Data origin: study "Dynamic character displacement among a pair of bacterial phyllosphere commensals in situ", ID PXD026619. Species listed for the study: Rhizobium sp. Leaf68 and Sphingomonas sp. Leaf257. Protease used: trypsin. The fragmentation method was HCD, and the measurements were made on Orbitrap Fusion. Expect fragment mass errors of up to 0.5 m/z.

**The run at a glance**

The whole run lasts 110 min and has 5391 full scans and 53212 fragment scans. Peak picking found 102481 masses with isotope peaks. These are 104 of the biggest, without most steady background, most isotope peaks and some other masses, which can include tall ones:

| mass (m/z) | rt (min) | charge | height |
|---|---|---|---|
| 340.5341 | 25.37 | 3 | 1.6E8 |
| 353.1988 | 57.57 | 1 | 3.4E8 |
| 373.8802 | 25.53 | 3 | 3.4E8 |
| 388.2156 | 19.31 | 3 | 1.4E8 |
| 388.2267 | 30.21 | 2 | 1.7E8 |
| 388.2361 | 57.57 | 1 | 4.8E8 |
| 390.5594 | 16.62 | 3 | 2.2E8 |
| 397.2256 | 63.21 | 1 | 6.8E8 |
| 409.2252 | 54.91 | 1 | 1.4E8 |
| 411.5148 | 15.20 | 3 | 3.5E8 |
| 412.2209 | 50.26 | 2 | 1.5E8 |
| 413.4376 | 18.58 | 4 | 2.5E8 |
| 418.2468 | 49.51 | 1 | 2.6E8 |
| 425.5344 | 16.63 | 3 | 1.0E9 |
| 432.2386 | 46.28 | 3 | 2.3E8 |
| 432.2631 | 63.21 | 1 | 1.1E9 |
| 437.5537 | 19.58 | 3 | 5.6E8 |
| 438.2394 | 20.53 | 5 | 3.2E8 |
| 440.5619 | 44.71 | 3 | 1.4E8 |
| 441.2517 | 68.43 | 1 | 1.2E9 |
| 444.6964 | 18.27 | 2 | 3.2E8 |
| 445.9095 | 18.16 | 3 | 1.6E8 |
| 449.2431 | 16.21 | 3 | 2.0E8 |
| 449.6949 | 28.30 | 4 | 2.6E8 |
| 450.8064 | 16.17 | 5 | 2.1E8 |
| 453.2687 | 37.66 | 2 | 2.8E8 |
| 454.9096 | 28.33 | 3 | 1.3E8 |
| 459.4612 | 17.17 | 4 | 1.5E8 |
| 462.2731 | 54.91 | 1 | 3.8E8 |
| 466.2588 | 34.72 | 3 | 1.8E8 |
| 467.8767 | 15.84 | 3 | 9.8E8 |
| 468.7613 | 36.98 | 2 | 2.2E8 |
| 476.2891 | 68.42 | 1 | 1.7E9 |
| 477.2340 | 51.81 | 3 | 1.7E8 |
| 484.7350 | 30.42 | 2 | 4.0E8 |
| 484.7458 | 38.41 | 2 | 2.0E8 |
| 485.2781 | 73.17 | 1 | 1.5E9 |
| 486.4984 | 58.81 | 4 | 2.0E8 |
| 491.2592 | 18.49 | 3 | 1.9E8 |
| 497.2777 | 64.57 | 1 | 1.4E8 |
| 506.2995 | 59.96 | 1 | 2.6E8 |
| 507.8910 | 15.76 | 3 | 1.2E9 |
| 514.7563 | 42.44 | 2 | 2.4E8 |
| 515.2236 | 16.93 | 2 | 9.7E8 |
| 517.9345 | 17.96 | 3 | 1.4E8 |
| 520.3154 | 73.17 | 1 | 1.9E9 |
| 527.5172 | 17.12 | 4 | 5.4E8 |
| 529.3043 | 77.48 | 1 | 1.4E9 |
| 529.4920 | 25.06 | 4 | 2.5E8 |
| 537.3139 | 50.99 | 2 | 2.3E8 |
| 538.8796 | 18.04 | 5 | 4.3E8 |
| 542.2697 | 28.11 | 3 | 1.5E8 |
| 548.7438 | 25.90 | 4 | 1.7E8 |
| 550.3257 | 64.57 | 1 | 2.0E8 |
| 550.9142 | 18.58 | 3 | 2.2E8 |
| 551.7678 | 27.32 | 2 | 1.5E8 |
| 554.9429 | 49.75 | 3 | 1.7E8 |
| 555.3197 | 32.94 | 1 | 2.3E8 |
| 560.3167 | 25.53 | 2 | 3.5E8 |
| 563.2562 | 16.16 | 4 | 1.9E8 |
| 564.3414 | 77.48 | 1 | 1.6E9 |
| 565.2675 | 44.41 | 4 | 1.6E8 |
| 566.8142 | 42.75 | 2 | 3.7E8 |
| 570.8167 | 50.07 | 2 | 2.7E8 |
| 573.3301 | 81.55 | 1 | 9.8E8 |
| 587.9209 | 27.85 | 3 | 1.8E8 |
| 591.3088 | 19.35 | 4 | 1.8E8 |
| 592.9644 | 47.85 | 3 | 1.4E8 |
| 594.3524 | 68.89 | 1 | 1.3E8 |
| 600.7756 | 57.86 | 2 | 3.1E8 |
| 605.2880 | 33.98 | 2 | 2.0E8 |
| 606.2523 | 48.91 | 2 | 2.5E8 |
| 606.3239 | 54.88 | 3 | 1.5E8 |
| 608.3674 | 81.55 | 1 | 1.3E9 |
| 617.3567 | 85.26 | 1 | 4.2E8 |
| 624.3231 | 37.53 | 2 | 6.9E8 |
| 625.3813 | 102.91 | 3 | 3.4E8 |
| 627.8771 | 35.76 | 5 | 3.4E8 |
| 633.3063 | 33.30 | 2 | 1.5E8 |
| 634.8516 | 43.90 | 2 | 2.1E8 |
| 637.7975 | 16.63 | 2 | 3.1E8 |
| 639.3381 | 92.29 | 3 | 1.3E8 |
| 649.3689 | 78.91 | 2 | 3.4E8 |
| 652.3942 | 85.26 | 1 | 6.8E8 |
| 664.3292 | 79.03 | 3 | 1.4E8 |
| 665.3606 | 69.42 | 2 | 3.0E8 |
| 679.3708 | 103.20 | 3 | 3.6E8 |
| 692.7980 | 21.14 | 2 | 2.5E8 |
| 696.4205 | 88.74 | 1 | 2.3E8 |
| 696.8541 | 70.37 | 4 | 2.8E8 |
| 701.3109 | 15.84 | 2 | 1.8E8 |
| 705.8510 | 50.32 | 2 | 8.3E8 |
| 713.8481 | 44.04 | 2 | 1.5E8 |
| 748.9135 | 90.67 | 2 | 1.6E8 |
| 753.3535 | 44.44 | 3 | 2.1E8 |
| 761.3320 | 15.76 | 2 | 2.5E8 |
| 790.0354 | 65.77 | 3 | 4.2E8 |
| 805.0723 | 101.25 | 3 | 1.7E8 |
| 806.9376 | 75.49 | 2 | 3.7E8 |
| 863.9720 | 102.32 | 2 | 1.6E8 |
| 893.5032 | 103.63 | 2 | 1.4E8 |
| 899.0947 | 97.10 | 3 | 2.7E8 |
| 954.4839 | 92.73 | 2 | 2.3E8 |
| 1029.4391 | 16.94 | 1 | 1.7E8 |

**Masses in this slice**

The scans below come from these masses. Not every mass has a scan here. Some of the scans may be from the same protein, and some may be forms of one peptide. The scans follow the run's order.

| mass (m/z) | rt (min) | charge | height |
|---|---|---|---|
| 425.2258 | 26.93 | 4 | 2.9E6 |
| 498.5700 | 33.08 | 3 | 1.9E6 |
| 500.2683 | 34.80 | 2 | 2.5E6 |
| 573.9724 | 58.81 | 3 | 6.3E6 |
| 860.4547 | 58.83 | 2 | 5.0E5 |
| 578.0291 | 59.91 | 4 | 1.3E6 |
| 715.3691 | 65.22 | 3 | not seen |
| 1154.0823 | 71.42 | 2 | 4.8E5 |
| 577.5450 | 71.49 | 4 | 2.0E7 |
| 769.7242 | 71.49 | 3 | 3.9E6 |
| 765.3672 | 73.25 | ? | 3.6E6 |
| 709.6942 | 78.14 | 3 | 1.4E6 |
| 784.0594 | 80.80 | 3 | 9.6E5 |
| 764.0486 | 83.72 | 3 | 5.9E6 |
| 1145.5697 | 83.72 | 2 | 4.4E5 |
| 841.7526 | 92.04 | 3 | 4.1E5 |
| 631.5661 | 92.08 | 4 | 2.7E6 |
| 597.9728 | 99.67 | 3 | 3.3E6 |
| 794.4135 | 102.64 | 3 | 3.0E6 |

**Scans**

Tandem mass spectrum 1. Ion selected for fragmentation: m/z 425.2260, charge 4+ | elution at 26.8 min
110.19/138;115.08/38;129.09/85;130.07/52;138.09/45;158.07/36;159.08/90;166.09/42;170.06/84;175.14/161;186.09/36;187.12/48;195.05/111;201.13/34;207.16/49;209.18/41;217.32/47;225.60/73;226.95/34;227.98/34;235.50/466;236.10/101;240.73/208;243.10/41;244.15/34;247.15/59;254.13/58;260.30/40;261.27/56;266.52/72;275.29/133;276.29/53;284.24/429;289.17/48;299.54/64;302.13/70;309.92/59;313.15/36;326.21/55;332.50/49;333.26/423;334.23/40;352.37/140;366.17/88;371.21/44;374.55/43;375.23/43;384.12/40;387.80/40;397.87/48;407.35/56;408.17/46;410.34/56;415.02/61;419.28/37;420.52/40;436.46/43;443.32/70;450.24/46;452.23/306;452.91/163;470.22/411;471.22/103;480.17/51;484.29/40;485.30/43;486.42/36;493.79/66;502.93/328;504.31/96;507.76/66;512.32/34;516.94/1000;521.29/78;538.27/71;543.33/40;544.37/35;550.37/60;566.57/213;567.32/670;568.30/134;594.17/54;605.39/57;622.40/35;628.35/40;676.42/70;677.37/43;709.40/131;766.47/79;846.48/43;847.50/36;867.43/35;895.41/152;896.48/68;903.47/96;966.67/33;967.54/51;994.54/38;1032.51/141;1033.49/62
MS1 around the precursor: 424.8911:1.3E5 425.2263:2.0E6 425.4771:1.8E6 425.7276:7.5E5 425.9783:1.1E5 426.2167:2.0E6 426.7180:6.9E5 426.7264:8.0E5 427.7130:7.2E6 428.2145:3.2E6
Interpretation: HGVRAPLDGEVPHGTR
P(correct): 99%
From: Histidine-type phosphatase (N4G62_03905, A0ABU5LN83, Sphingomonas sanguinis)
Marked peaks: y1 (175.14) | y3 (333.26) | y4 (470.22) | y4++ (235.50) | y5 (567.32) | y5++ (284.24) | y9 (967.54) | y9++ (484.29) | b2 (195.05) | b4 (450.24) | b5 (521.29) | b7++ (366.17) | b8 (846.48) | b9 (903.47) | b9++ (452.23) | b10 (1032.51) | b10++ (516.94) | b11++ (566.57) | b5-NH3 (504.31) | y4 13C (471.22) | y5 13C (568.30) | b10 13C (1033.49)

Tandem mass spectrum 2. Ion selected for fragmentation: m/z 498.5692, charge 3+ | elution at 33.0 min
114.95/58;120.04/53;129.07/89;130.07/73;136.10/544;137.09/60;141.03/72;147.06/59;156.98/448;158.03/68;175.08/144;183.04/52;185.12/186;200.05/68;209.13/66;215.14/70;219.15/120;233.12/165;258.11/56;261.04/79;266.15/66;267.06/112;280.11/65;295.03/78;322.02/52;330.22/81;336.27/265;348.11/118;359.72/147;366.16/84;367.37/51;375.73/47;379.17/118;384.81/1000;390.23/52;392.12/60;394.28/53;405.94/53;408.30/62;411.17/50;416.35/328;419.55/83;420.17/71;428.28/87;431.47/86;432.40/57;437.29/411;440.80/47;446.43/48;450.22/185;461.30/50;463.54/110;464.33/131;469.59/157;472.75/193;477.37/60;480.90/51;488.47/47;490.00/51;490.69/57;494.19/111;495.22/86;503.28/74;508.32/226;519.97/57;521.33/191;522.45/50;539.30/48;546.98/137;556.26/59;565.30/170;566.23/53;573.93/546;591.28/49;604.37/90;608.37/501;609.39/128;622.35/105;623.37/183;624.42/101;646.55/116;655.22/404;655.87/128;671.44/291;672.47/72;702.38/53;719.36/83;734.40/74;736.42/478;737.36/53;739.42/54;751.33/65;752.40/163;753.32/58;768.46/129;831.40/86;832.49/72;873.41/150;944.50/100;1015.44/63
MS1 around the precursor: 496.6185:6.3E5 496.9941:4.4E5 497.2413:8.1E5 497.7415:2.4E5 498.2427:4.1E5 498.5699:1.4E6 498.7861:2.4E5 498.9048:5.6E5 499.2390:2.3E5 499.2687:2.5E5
Interpretation: SPYMAAHQSAAFGR
P(correct): 99%
From: Histidine-type phosphatase (N4G62_03905, A0ABU5LN83, Sphingomonas sanguinis)
Marked peaks: y1 (175.08) | y3 (379.17) | y4 (450.22) | y5 (521.33) | y6 (608.37) | y7 (736.42) | y8 (873.41) | y8++ (437.29) | y9 (944.50) | y9++ (472.75) | y10 (1015.44) | y10++ (508.32) | y11++ (573.93) | y12++ (655.22) | y13+++ (469.59) | b2 (185.12) | b3 (348.11) | y2-NH3 (215.14) | y5-H2O (503.28) | y6-NH3 (591.28) | y7-NH3 (719.36) | y7-H2O++ (359.72) | y8-H2O++ (428.28) | b3-H2O (330.22) | b4-H2O (461.30) | a2 (156.98) | imm. F (120.04) | imm. Y (136.10) | y5 13C (522.45) | y6 13C (609.39) | y7 13C (737.36)

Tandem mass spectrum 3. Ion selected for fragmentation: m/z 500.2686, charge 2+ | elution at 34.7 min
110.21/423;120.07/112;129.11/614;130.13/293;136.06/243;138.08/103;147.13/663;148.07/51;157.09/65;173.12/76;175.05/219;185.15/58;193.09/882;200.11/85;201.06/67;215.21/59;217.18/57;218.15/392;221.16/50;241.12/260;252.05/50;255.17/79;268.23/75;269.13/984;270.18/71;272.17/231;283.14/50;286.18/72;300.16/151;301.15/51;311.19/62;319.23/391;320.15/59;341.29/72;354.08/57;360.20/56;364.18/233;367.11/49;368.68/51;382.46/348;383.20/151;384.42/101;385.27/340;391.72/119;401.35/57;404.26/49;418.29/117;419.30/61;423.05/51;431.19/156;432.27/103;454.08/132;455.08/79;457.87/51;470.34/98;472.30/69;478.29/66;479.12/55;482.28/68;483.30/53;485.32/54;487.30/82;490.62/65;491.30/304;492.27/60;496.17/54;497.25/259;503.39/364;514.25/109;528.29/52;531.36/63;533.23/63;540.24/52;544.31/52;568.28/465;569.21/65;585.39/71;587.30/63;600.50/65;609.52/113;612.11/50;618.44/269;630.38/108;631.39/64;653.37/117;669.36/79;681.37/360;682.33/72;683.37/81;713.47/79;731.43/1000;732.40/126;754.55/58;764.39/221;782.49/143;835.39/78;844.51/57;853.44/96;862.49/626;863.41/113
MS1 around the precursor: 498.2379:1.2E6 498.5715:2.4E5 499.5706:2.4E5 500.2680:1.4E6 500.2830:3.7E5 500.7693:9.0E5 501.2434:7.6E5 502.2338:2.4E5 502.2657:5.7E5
Interpretation: HMIDALTAK
P(correct): 99%
From: a variant or close relative of Histidine-type phosphatase (N4G62_03905, A0ABU5LN83, Sphingomonas sanguinis)
Marked peaks: y1 (147.13) | y2 (218.15) | y3 (319.23) | y4 (432.27) | y5 (503.39) | y6 (618.44) | y7 (731.43) | y8 (862.49) | b2 (269.13) | b4 (497.25) | b5 (568.28) | b6 (681.37) | b7 (782.49) | b7++ (391.72) | b8 (853.44) | y1-H2O (129.11) | y2-H2O (200.11) | y5-H2O (485.32) | y7-H2O (713.47) | y8-H2O (844.51) | b3-H2O (364.18) | b7-H2O (764.39) | b8-H2O (835.39) | a2 (241.12) | a5 (540.24) | a6 (653.37) | precursor-H2O++ (491.30) | b5 13C (569.21) | b6 13C (682.33) | y7 13C (732.40) | y8 13C (863.41)

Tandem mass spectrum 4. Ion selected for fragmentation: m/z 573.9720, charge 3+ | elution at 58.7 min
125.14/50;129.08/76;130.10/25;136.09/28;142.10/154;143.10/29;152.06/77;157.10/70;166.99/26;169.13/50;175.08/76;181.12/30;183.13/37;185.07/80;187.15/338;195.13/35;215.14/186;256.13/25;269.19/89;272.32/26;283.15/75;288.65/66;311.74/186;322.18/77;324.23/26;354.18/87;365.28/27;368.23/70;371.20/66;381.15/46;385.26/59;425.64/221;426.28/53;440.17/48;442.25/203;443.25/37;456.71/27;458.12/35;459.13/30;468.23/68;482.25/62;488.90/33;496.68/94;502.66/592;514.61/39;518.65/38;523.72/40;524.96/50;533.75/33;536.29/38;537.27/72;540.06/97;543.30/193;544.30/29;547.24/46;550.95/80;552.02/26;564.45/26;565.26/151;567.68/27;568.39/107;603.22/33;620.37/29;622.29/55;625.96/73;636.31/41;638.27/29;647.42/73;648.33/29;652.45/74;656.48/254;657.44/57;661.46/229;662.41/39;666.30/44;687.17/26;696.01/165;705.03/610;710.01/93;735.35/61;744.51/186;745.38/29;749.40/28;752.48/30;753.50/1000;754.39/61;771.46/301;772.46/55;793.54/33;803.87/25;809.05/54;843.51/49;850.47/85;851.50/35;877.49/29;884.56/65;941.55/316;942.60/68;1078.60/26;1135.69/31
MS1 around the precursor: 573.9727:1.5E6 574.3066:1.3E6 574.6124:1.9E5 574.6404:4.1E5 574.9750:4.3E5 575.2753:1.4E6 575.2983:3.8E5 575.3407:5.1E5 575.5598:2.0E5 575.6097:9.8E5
Interpretation: LTPSADGHGIDLTGPIR
P(correct): 99%
From: Histidine-type phosphatase (N4G62_03905, A0ABU5LN83, Sphingomonas sanguinis)
Marked peaks: y1 (175.08) | y3 (385.26) | y4 (442.25) | y5 (543.30) | y6 (656.48) | y7 (771.46) | y8 (884.56) | y9 (941.55) | y10 (1078.60) | y10++ (540.06) | y11 (1135.69) | y11++ (568.39) | y12++ (625.96) | y13++ (661.46) | y14++ (705.03) | y15++ (753.50) | y15+++ (502.66) | y16++ (803.87) | b2 (215.14) | y3-NH3 (368.23) | y14-H2O++ (696.01) | y15-H2O++ (744.51) | a2 (187.15) | y4 13C (443.25) | y5 13C (544.30) | y6 13C (657.44) | y7 13C (772.46) | y9 13C (942.60)

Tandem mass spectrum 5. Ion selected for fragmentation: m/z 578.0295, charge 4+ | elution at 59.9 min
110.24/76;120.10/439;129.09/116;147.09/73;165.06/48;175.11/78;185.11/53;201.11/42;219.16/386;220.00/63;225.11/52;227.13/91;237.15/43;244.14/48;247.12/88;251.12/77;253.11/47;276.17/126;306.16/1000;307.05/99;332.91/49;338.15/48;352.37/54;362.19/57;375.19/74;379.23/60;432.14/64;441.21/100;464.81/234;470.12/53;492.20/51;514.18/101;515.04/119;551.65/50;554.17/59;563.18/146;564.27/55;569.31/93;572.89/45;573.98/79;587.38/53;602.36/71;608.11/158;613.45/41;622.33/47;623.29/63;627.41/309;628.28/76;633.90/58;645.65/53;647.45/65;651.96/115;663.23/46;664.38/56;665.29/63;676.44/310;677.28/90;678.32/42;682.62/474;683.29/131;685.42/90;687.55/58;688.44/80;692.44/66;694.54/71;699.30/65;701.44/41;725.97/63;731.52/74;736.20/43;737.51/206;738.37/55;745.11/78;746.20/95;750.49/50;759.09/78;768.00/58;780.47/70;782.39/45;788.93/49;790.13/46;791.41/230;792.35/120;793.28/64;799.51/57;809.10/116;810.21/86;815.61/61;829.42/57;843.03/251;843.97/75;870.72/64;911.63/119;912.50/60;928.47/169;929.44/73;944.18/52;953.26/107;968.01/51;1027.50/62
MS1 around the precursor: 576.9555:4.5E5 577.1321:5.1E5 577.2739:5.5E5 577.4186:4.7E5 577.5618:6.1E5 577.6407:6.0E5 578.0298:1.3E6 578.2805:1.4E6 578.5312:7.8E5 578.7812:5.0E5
Interpretation: VFQLHSTDQPEVHDIAADMR
P(correct): 99%
From: Alpha-amylase family glycosyl hydrolase (N4G62_00430, A0ABU5LKN5, Sphingomonas sanguinis)
Marked peaks: y1 (175.11) | y2 (306.16) | y4 (492.20) | y5 (563.18) | y6 (676.44) | y7 (791.41) | y9 (1027.50) | y9++ (514.18) | y11++ (627.41) | y14++ (799.51) | y15++ (843.03) | y16++ (911.63) | y16+++ (608.11) | y17++ (968.01) | y18+++ (688.44) | y19+++ (737.51) | b2 (247.12) | b3 (375.19) | a2 (219.16) | b8++ or y8++ (464.81) | y8 or b8 (928.47) | imm. F (120.10) | y5 13C (564.27) | y6 13C (677.28) | y7 13C (792.35)

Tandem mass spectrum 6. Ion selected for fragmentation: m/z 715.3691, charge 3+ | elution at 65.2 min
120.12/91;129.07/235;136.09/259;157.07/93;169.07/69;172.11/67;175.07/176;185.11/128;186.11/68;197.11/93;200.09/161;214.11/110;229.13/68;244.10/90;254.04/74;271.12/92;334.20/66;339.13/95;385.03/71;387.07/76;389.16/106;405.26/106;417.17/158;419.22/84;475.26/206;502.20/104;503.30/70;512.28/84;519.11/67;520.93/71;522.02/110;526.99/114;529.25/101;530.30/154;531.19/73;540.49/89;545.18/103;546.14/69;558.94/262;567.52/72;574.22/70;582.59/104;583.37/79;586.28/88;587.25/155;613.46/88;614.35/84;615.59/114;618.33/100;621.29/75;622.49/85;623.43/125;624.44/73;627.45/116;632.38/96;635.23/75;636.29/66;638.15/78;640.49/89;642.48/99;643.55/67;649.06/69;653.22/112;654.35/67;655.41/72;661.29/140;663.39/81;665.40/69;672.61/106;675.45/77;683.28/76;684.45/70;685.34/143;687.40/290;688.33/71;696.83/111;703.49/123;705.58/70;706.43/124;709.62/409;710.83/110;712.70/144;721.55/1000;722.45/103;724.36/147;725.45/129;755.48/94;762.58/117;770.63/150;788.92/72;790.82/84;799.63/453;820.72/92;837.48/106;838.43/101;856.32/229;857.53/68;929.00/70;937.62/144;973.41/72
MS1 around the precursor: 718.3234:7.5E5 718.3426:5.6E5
Interpretation: QAAYIGVPVEGPFKPDHYR
P(correct): 99%
From: Adenosylhomocysteinase (ahcY, A0ABU5LNU6, Sphingomonas sanguinis)
Marked peaks: y1 (175.07) | y3 (475.26) | y5 (687.40) | y9++ (558.94) | y10++ (623.43) | y12++ (721.55) | y14++ (799.63) | y15++ (856.32) | y16++ (937.62) | b2 (200.09) | b3 (271.12) | b7 (703.49) | b13++ (665.40) | b3-NH3 (254.04) | b4-NH3 (417.17) | b5-H2O (529.25) | b6-H2O (586.28) | b6-NH3 (587.25) | b7-H2O (685.34) | a2 (172.11) | b5-NH3 or y8++ (530.30) | precursor-H2O+++ (709.62) | imm. F (120.12) | imm. Y (136.09) | y5 13C (688.33)

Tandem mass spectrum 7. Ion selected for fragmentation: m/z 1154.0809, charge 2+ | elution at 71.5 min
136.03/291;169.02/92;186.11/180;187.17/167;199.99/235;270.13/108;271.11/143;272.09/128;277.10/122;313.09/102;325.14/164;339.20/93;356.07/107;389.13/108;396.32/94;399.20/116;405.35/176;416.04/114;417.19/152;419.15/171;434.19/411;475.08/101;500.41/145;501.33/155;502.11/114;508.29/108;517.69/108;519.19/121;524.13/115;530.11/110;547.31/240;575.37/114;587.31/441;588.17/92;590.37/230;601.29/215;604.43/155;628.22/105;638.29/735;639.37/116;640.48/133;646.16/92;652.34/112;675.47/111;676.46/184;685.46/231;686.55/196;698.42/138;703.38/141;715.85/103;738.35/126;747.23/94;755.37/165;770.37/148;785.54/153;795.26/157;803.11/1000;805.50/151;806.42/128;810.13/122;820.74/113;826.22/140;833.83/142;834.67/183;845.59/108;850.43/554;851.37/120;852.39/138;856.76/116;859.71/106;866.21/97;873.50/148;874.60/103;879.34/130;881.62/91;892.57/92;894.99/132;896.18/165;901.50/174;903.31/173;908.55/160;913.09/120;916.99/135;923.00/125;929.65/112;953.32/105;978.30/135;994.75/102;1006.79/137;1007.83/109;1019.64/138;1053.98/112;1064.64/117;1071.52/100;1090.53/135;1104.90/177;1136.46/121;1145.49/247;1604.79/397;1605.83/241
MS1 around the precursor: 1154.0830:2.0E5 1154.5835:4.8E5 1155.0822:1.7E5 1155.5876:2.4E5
Against scan 6, this peptide measures about 163.06 Da heavier. Shared peaks include scan 6's b2, b3 and b7. Moved by the same mass, divided by the ion's charge: scan 6's y3 to 638.29 (y4 here), y5 to 850.43 (y6 here), y9++ to 640.48 (y10++ here), y12++ to 803.11 (y13++ here).
Interpretation: QAAYIGVPVEGPFKPDHYRY
P(correct): 99%
From: Adenosylhomocysteinase (ahcY, A0ABU5LNU6, Sphingomonas sanguinis)
Marked peaks: y3 (501.33) | y4 (638.29) | y6 (850.43) | y10++ (640.48) | y13 (1604.79) | y13++ (803.11) | y14++ (852.39) | b2 (199.99) | b3 (271.11) | b4 (434.19) | b5 (547.31) | b6 (604.43) | b7 (703.38) | b4-NH3 (417.19) | b6-NH3 (587.31) | b7-H2O (685.46) | a5 (519.19) | a7 (675.47) | imm. Y (136.03) | b6-NH3 13C (588.17) | y4 13C (639.37) | y6 13C (851.37) | y13 13C (1605.83)

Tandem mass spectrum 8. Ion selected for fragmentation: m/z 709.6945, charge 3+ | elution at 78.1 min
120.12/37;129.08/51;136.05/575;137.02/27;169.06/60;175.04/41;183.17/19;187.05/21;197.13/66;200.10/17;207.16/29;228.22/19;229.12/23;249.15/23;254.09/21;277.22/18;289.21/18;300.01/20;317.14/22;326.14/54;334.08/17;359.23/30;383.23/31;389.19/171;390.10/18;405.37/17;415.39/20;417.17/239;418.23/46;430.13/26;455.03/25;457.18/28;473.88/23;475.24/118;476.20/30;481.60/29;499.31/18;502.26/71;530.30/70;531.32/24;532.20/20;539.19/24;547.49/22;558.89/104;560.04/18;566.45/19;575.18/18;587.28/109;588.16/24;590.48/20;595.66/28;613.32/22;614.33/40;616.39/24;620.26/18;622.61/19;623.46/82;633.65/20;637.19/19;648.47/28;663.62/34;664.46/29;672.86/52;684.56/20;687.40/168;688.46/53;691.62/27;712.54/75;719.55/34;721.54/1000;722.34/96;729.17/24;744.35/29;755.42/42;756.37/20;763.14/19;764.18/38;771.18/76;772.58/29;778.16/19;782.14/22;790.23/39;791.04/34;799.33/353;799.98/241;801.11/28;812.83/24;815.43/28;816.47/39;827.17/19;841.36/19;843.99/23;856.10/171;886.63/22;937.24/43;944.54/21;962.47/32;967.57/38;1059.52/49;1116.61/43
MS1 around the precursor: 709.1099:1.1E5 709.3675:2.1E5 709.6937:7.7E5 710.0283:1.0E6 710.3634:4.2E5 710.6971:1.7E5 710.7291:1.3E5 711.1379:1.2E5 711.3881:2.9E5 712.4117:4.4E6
Compared with scan 6, this peptide measures about 17.02 Da lighter. Recurring here: that scan's y1, y3, y5, y9++, y10++, y12++, y14++ and y15++. Moved by the same mass: scan 6's b3 to 254.09.
Interpretation: [-17.0265]-QAAYIGVPVEGPFKPDHYR
P(correct): 99%
From: Adenosylhomocysteinase (ahcY, A0ABU5LNU6, Sphingomonas sanguinis)
Marked peaks: y1 (175.04) | y3 (475.24) | y5 (687.40) | y6 (815.43) | y7 (962.47) | y8 (1059.52) | y9 (1116.61) | y9++ (558.89) | y10++ (623.46) | y12++ (721.54) | y14++ (799.33) | y15++ (856.10) | b3 (254.09) | b4 (417.17) | b5 (530.30) | b6 (587.28) | y3-H2O (457.18) | a4 (389.19) | imm. F (120.12) | imm. Y (136.05) | b4 13C (418.23) | y3 13C (476.20) | b5 13C (531.32) | b6 13C (588.16) | y5 13C (688.46)

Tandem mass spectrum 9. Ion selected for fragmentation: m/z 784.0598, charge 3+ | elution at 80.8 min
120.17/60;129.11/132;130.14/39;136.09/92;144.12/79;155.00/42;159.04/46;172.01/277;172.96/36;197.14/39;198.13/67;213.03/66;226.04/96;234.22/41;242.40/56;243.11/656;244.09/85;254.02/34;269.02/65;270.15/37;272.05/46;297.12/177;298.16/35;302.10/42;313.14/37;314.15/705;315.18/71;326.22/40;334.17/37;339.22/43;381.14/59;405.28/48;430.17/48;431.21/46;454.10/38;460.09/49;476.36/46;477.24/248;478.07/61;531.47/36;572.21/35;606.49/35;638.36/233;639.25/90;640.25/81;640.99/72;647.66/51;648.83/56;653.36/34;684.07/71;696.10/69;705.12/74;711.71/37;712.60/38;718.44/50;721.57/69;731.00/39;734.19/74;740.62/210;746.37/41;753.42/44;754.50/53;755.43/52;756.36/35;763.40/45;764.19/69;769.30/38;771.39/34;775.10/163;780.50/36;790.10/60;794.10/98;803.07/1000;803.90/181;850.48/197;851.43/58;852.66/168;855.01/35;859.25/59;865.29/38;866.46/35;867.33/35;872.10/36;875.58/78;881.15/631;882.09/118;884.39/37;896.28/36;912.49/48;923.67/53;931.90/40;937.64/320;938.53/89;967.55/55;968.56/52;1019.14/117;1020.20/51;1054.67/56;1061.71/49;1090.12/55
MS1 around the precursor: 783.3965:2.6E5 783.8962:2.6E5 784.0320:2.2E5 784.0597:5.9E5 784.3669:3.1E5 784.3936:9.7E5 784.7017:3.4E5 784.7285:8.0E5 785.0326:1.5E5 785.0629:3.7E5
Relative to scan 7, the neutral mass is about 43.01 Da heavier. The peaks in common include scan 7's y4, y6, y13++ and y14++. Shifted by that mass: that scan's b2 to 243.11, b3 to 314.15, b4 to 477.24, b7 to 746.37.
Interpretation: [+43.0058]-QAAYIGVPVEGPFKPDHYRY
P(correct): 90%
From: Adenosylhomocysteinase (ahcY, A0ABU5LNU6, Sphingomonas sanguinis)
Marked peaks: y4 (638.36) | y5 (753.42) | y6 (850.48) | y13++ (803.07) | y14++ (852.66) | y15++ (881.15) | y16++ (937.64) | y17++ (1019.14) | y19++ (1090.12) | b1 (172.01) | b2 (243.11) | b3 (314.15) | b4 (477.24) | b7 (746.37) | y13-H2O++ (794.10) | b2-NH3 (226.04) | b3-NH3 (297.12) | a1 (144.12) | imm. F (120.17) | imm. Y (136.09) | b4 13C (478.07) | y4 13C (639.25) | y6 13C (851.43)

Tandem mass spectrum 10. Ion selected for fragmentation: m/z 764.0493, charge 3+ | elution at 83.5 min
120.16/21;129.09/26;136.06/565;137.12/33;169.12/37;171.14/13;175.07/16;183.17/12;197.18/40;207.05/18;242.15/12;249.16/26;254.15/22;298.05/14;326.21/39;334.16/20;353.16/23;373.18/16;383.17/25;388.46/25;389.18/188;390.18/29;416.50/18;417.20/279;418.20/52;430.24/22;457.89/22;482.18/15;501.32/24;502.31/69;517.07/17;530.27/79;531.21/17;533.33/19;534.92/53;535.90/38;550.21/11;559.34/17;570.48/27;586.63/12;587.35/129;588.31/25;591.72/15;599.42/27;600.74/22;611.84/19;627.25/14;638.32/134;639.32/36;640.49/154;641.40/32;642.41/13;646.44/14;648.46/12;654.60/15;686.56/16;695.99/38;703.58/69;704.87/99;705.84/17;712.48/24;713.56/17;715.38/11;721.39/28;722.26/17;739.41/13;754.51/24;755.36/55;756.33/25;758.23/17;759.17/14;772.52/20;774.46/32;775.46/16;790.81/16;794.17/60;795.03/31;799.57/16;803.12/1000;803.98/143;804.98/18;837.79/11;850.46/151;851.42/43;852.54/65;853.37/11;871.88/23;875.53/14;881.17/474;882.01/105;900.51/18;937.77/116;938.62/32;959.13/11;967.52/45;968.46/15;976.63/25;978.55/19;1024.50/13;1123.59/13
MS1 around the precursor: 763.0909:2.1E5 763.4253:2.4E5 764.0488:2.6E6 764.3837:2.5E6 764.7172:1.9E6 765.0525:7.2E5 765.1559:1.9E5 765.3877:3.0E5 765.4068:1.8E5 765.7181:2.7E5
Relative to scan 7, this peptide measures about 17.02 Da lighter. Shared peaks include scan 7's y3, y4, y6, y10++, y13++ and y14++. Shifted by that mass: that scan's b3 to 254.15, b4 to 417.20, b5 to 530.27, b6 to 587.35.
Interpretation: [-17.0265]-QAAYIGVPVEGPFKPDHYRY
P(correct): 99%
From: Adenosylhomocysteinase (ahcY, A0ABU5LNU6, Sphingomonas sanguinis)
Marked peaks: y3 (501.32) | y4 (638.32) | y6 (850.46) | y10++ (640.49) | y11++ (704.87) | y12++ (754.51) | y13++ (803.12) | y14++ (852.54) | y15++ (881.17) | y16++ (937.77) | b3 (254.15) | b4 (417.20) | b5 (530.27) | b6 (587.35) | a4 (389.18) | a5 (502.31) | imm. F (120.16) | imm. Y (136.06) | b4 13C (418.20) | b5 13C (531.21) | b6 13C (588.31) | y4 13C (639.32) | y6 13C (851.42)

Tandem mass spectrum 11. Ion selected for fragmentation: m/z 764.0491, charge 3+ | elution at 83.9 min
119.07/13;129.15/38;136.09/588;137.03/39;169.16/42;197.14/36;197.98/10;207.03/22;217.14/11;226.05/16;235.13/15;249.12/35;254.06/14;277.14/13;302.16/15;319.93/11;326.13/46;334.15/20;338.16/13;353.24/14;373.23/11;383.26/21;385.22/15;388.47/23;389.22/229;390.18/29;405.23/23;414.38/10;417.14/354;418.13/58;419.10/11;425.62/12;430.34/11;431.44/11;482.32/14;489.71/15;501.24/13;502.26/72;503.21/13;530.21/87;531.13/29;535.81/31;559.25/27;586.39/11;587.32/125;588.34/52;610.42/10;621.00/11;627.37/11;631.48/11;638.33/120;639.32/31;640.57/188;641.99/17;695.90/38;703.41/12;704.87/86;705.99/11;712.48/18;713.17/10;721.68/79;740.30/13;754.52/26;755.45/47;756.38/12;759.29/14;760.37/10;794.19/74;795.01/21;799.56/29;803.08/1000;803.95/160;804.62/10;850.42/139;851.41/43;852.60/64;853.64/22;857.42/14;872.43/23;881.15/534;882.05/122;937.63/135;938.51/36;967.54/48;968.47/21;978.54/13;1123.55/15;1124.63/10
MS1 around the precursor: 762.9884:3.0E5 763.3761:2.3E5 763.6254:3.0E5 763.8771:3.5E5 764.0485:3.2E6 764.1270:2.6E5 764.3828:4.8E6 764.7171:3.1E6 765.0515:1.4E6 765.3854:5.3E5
The same precursor as scan 10 and at about the same time. Recurring here: scan 10's y6, y10++, y11++, y12++, y13++, y14++, y15++ and y16++.
Interpretation: [-17.0265]-QAAYIGVPVEGPFKPDHYRY
P(correct): 99%
From: Adenosylhomocysteinase (ahcY, A0ABU5LNU6, Sphingomonas sanguinis)
Marked peaks: y4 (638.33) | y6 (850.42) | y10++ (640.57) | y11++ (704.87) | y12++ (754.52) | y13++ (803.08) | y14++ (852.60) | y15++ (881.15) | y16++ (937.63) | b4 (417.14) | b5 (530.21) | b6 (587.32) | y11-H2O++ (695.90) | a4 (389.22) | a5 (502.26) | a6 (559.25) | a8 (755.45) | imm. Y (136.09) | b4 13C (418.13) | b5 13C (531.13) | b6 13C (588.34) | y4 13C (639.32) | y6 13C (851.41)

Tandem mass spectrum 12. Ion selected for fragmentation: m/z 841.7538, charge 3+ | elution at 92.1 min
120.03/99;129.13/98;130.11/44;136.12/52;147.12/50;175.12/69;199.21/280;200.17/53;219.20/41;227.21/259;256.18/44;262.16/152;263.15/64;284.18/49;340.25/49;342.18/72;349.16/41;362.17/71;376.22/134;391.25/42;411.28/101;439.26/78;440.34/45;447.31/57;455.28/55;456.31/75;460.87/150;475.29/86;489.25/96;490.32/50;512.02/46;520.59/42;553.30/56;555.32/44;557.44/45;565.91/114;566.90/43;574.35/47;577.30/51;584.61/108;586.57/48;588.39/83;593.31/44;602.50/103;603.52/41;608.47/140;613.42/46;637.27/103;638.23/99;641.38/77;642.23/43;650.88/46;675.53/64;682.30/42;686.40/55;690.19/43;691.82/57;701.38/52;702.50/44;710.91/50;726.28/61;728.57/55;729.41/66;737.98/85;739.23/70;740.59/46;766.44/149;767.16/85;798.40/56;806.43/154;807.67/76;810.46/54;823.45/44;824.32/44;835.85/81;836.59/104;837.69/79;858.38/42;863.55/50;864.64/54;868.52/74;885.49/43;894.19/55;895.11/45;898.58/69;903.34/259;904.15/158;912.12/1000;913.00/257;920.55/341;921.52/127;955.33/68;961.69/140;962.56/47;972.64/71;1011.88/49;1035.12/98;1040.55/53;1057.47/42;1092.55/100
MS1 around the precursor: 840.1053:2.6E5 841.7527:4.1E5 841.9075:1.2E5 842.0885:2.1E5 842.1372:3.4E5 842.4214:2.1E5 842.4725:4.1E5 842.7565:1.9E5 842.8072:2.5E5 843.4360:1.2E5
Interpretation: LLLDFVPNHSSDQHPWFVESR
P(correct): 99%
From: Alpha-amylase family glycosyl hydrolase (N4G62_00430, A0ABU5LKN5, Sphingomonas sanguinis)
Marked peaks: y1 (175.12) | y2 (262.16) | y3 (391.25) | y5 (637.27) | y6 (823.45) | y7 (920.55) | y7++ (460.87) | y8 (1057.47) | y10++ (650.88) | y12++ (737.98) | y14++ (863.55) | y15++ (912.12) | y15+++ (608.47) | y16++ (961.69) | y17++ (1035.12) | y18++ (1092.55) | y19+++ (766.44) | b2 (227.21) | b3 (340.25) | b4 (455.28) | b5 (602.50) | b6 (701.38) | a2 (199.21) | y13++ or y6-NH3 (806.43) | precursor-H2O+++ (835.85) | imm. F (120.03) | b5 13C (603.52) | y7 13C (921.52)

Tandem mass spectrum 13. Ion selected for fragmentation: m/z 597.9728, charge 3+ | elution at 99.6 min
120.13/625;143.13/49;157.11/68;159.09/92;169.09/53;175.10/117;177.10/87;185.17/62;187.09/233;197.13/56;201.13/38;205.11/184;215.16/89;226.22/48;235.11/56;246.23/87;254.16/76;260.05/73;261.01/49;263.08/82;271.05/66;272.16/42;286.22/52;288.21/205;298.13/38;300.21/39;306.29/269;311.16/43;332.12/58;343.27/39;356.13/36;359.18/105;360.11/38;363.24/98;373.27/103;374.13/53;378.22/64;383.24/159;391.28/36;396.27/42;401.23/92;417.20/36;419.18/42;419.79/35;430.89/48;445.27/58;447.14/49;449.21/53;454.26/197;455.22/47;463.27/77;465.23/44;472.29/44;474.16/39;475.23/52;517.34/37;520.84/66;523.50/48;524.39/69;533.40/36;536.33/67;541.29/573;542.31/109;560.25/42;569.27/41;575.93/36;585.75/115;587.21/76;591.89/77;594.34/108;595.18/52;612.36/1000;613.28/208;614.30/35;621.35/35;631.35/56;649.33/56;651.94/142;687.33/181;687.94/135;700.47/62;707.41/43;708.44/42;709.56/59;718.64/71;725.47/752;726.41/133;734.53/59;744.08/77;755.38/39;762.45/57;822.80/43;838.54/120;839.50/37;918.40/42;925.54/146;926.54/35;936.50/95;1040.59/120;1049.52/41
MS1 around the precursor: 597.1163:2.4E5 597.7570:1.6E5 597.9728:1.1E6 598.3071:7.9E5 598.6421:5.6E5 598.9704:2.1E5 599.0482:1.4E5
Interpretation: FGTLADFDSLLASAHAR
P(correct): 99%
From: Alpha-amylase family glycosyl hydrolase (N4G62_00430, A0ABU5LKN5, Sphingomonas sanguinis)
Marked peaks: y1 (175.10) | y2 (246.23) | y3 (383.24) | y4 (454.26) | y5 (541.29) | y6 (612.36) | y7 (725.47) | y7++ (363.24) | y8 (838.54) | y8++ (419.79) | y9 (925.54) | y9++ (463.27) | y10 (1040.59) | y10++ (520.84) | y12++ (651.94) | y13++ (687.33) | b2 (205.11) | b3 (306.29) | b4 (419.18) | y1-H2O (157.11) | y7-H2O (707.41) | b2-H2O (187.09) | b3-H2O (288.21) | b4-H2O (401.23) | b5-H2O (472.29) | b10-H2O (1049.52) | a2 (177.10) | y11++ or y6-H2O (594.34) | imm. F (120.13) | y4 13C (455.22) | y5 13C (542.31) | y6 13C (613.28) | y7 13C (726.41) | y8 13C (839.50) | y9 13C (926.54)

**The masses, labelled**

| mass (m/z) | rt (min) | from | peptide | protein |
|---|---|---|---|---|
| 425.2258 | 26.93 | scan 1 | HGVRAPLDGEVPHGTR | Histidine-type phosphatase (A0ABU5LN83) |
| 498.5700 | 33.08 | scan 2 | SPYMAAHQSAAFGR | Histidine-type phosphatase (A0ABU5LN83) |
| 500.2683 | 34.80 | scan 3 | HMIDALTAK | a variant or close relative of Histidine-type phosphatase (A0ABU5LN83) |
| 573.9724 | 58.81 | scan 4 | LTPSADGHGIDLTGPIR | Histidine-type phosphatase (A0ABU5LN83) |
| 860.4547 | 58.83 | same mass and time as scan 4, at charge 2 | LTPSADGHGIDLTGPIR | Histidine-type phosphatase (A0ABU5LN83) |
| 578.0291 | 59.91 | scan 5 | VFQLHSTDQPEVHDIAADMR | Alpha-amylase family glycosyl hydrolase (A0ABU5LKN5) |
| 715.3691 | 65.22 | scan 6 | QAAYIGVPVEGPFKPDHYR | ahcY |
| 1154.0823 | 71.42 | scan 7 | QAAYIGVPVEGPFKPDHYRY | ahcY |
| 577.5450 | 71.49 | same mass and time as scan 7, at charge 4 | QAAYIGVPVEGPFKPDHYRY | ahcY |
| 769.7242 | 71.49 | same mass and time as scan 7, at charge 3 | QAAYIGVPVEGPFKPDHYRY | ahcY |
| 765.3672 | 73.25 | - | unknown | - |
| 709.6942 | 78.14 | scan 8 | [-17.0265]-QAAYIGVPVEGPFKPDHYR | ahcY |
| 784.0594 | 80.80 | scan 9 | [+43.0058]-QAAYIGVPVEGPFKPDHYRY | ahcY |
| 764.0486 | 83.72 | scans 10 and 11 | [-17.0265]-QAAYIGVPVEGPFKPDHYRY | ahcY |
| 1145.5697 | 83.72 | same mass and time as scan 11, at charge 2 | [-17.0265]-QAAYIGVPVEGPFKPDHYRY | ahcY |
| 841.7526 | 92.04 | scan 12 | LLLDFVPNHSSDQHPWFVESR | Alpha-amylase family glycosyl hydrolase (A0ABU5LKN5) |
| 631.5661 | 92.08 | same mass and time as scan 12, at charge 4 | LLLDFVPNHSSDQHPWFVESR | Alpha-amylase family glycosyl hydrolase (A0ABU5LKN5) |
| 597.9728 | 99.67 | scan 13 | FGTLADFDSLLASAHAR | Alpha-amylase family glycosyl hydrolase (A0ABU5LKN5) |
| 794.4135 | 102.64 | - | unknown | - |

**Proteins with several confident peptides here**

- Scans 1, 2, 3 and 4: 4 peptides of Histidine-type phosphatase (N4G62_03905, A0ABU5LN83, Sphingomonas sanguinis) or of its close relatives.
- Scans 5, 12 and 13: 3 peptides of Alpha-amylase family glycosyl hydrolase (N4G62_00430, A0ABU5LKN5, Sphingomonas sanguinis). These scans cover residues 76-92, 96-116 and 231-250 of its 529 residues.
- Scans 6, 7, 8, 9, 10 and 11: 2 peptides of Adenosylhomocysteinase (ahcY, A0ABU5LNU6, Sphingomonas sanguinis). These scans cover residues 453-472 of its 472 residues.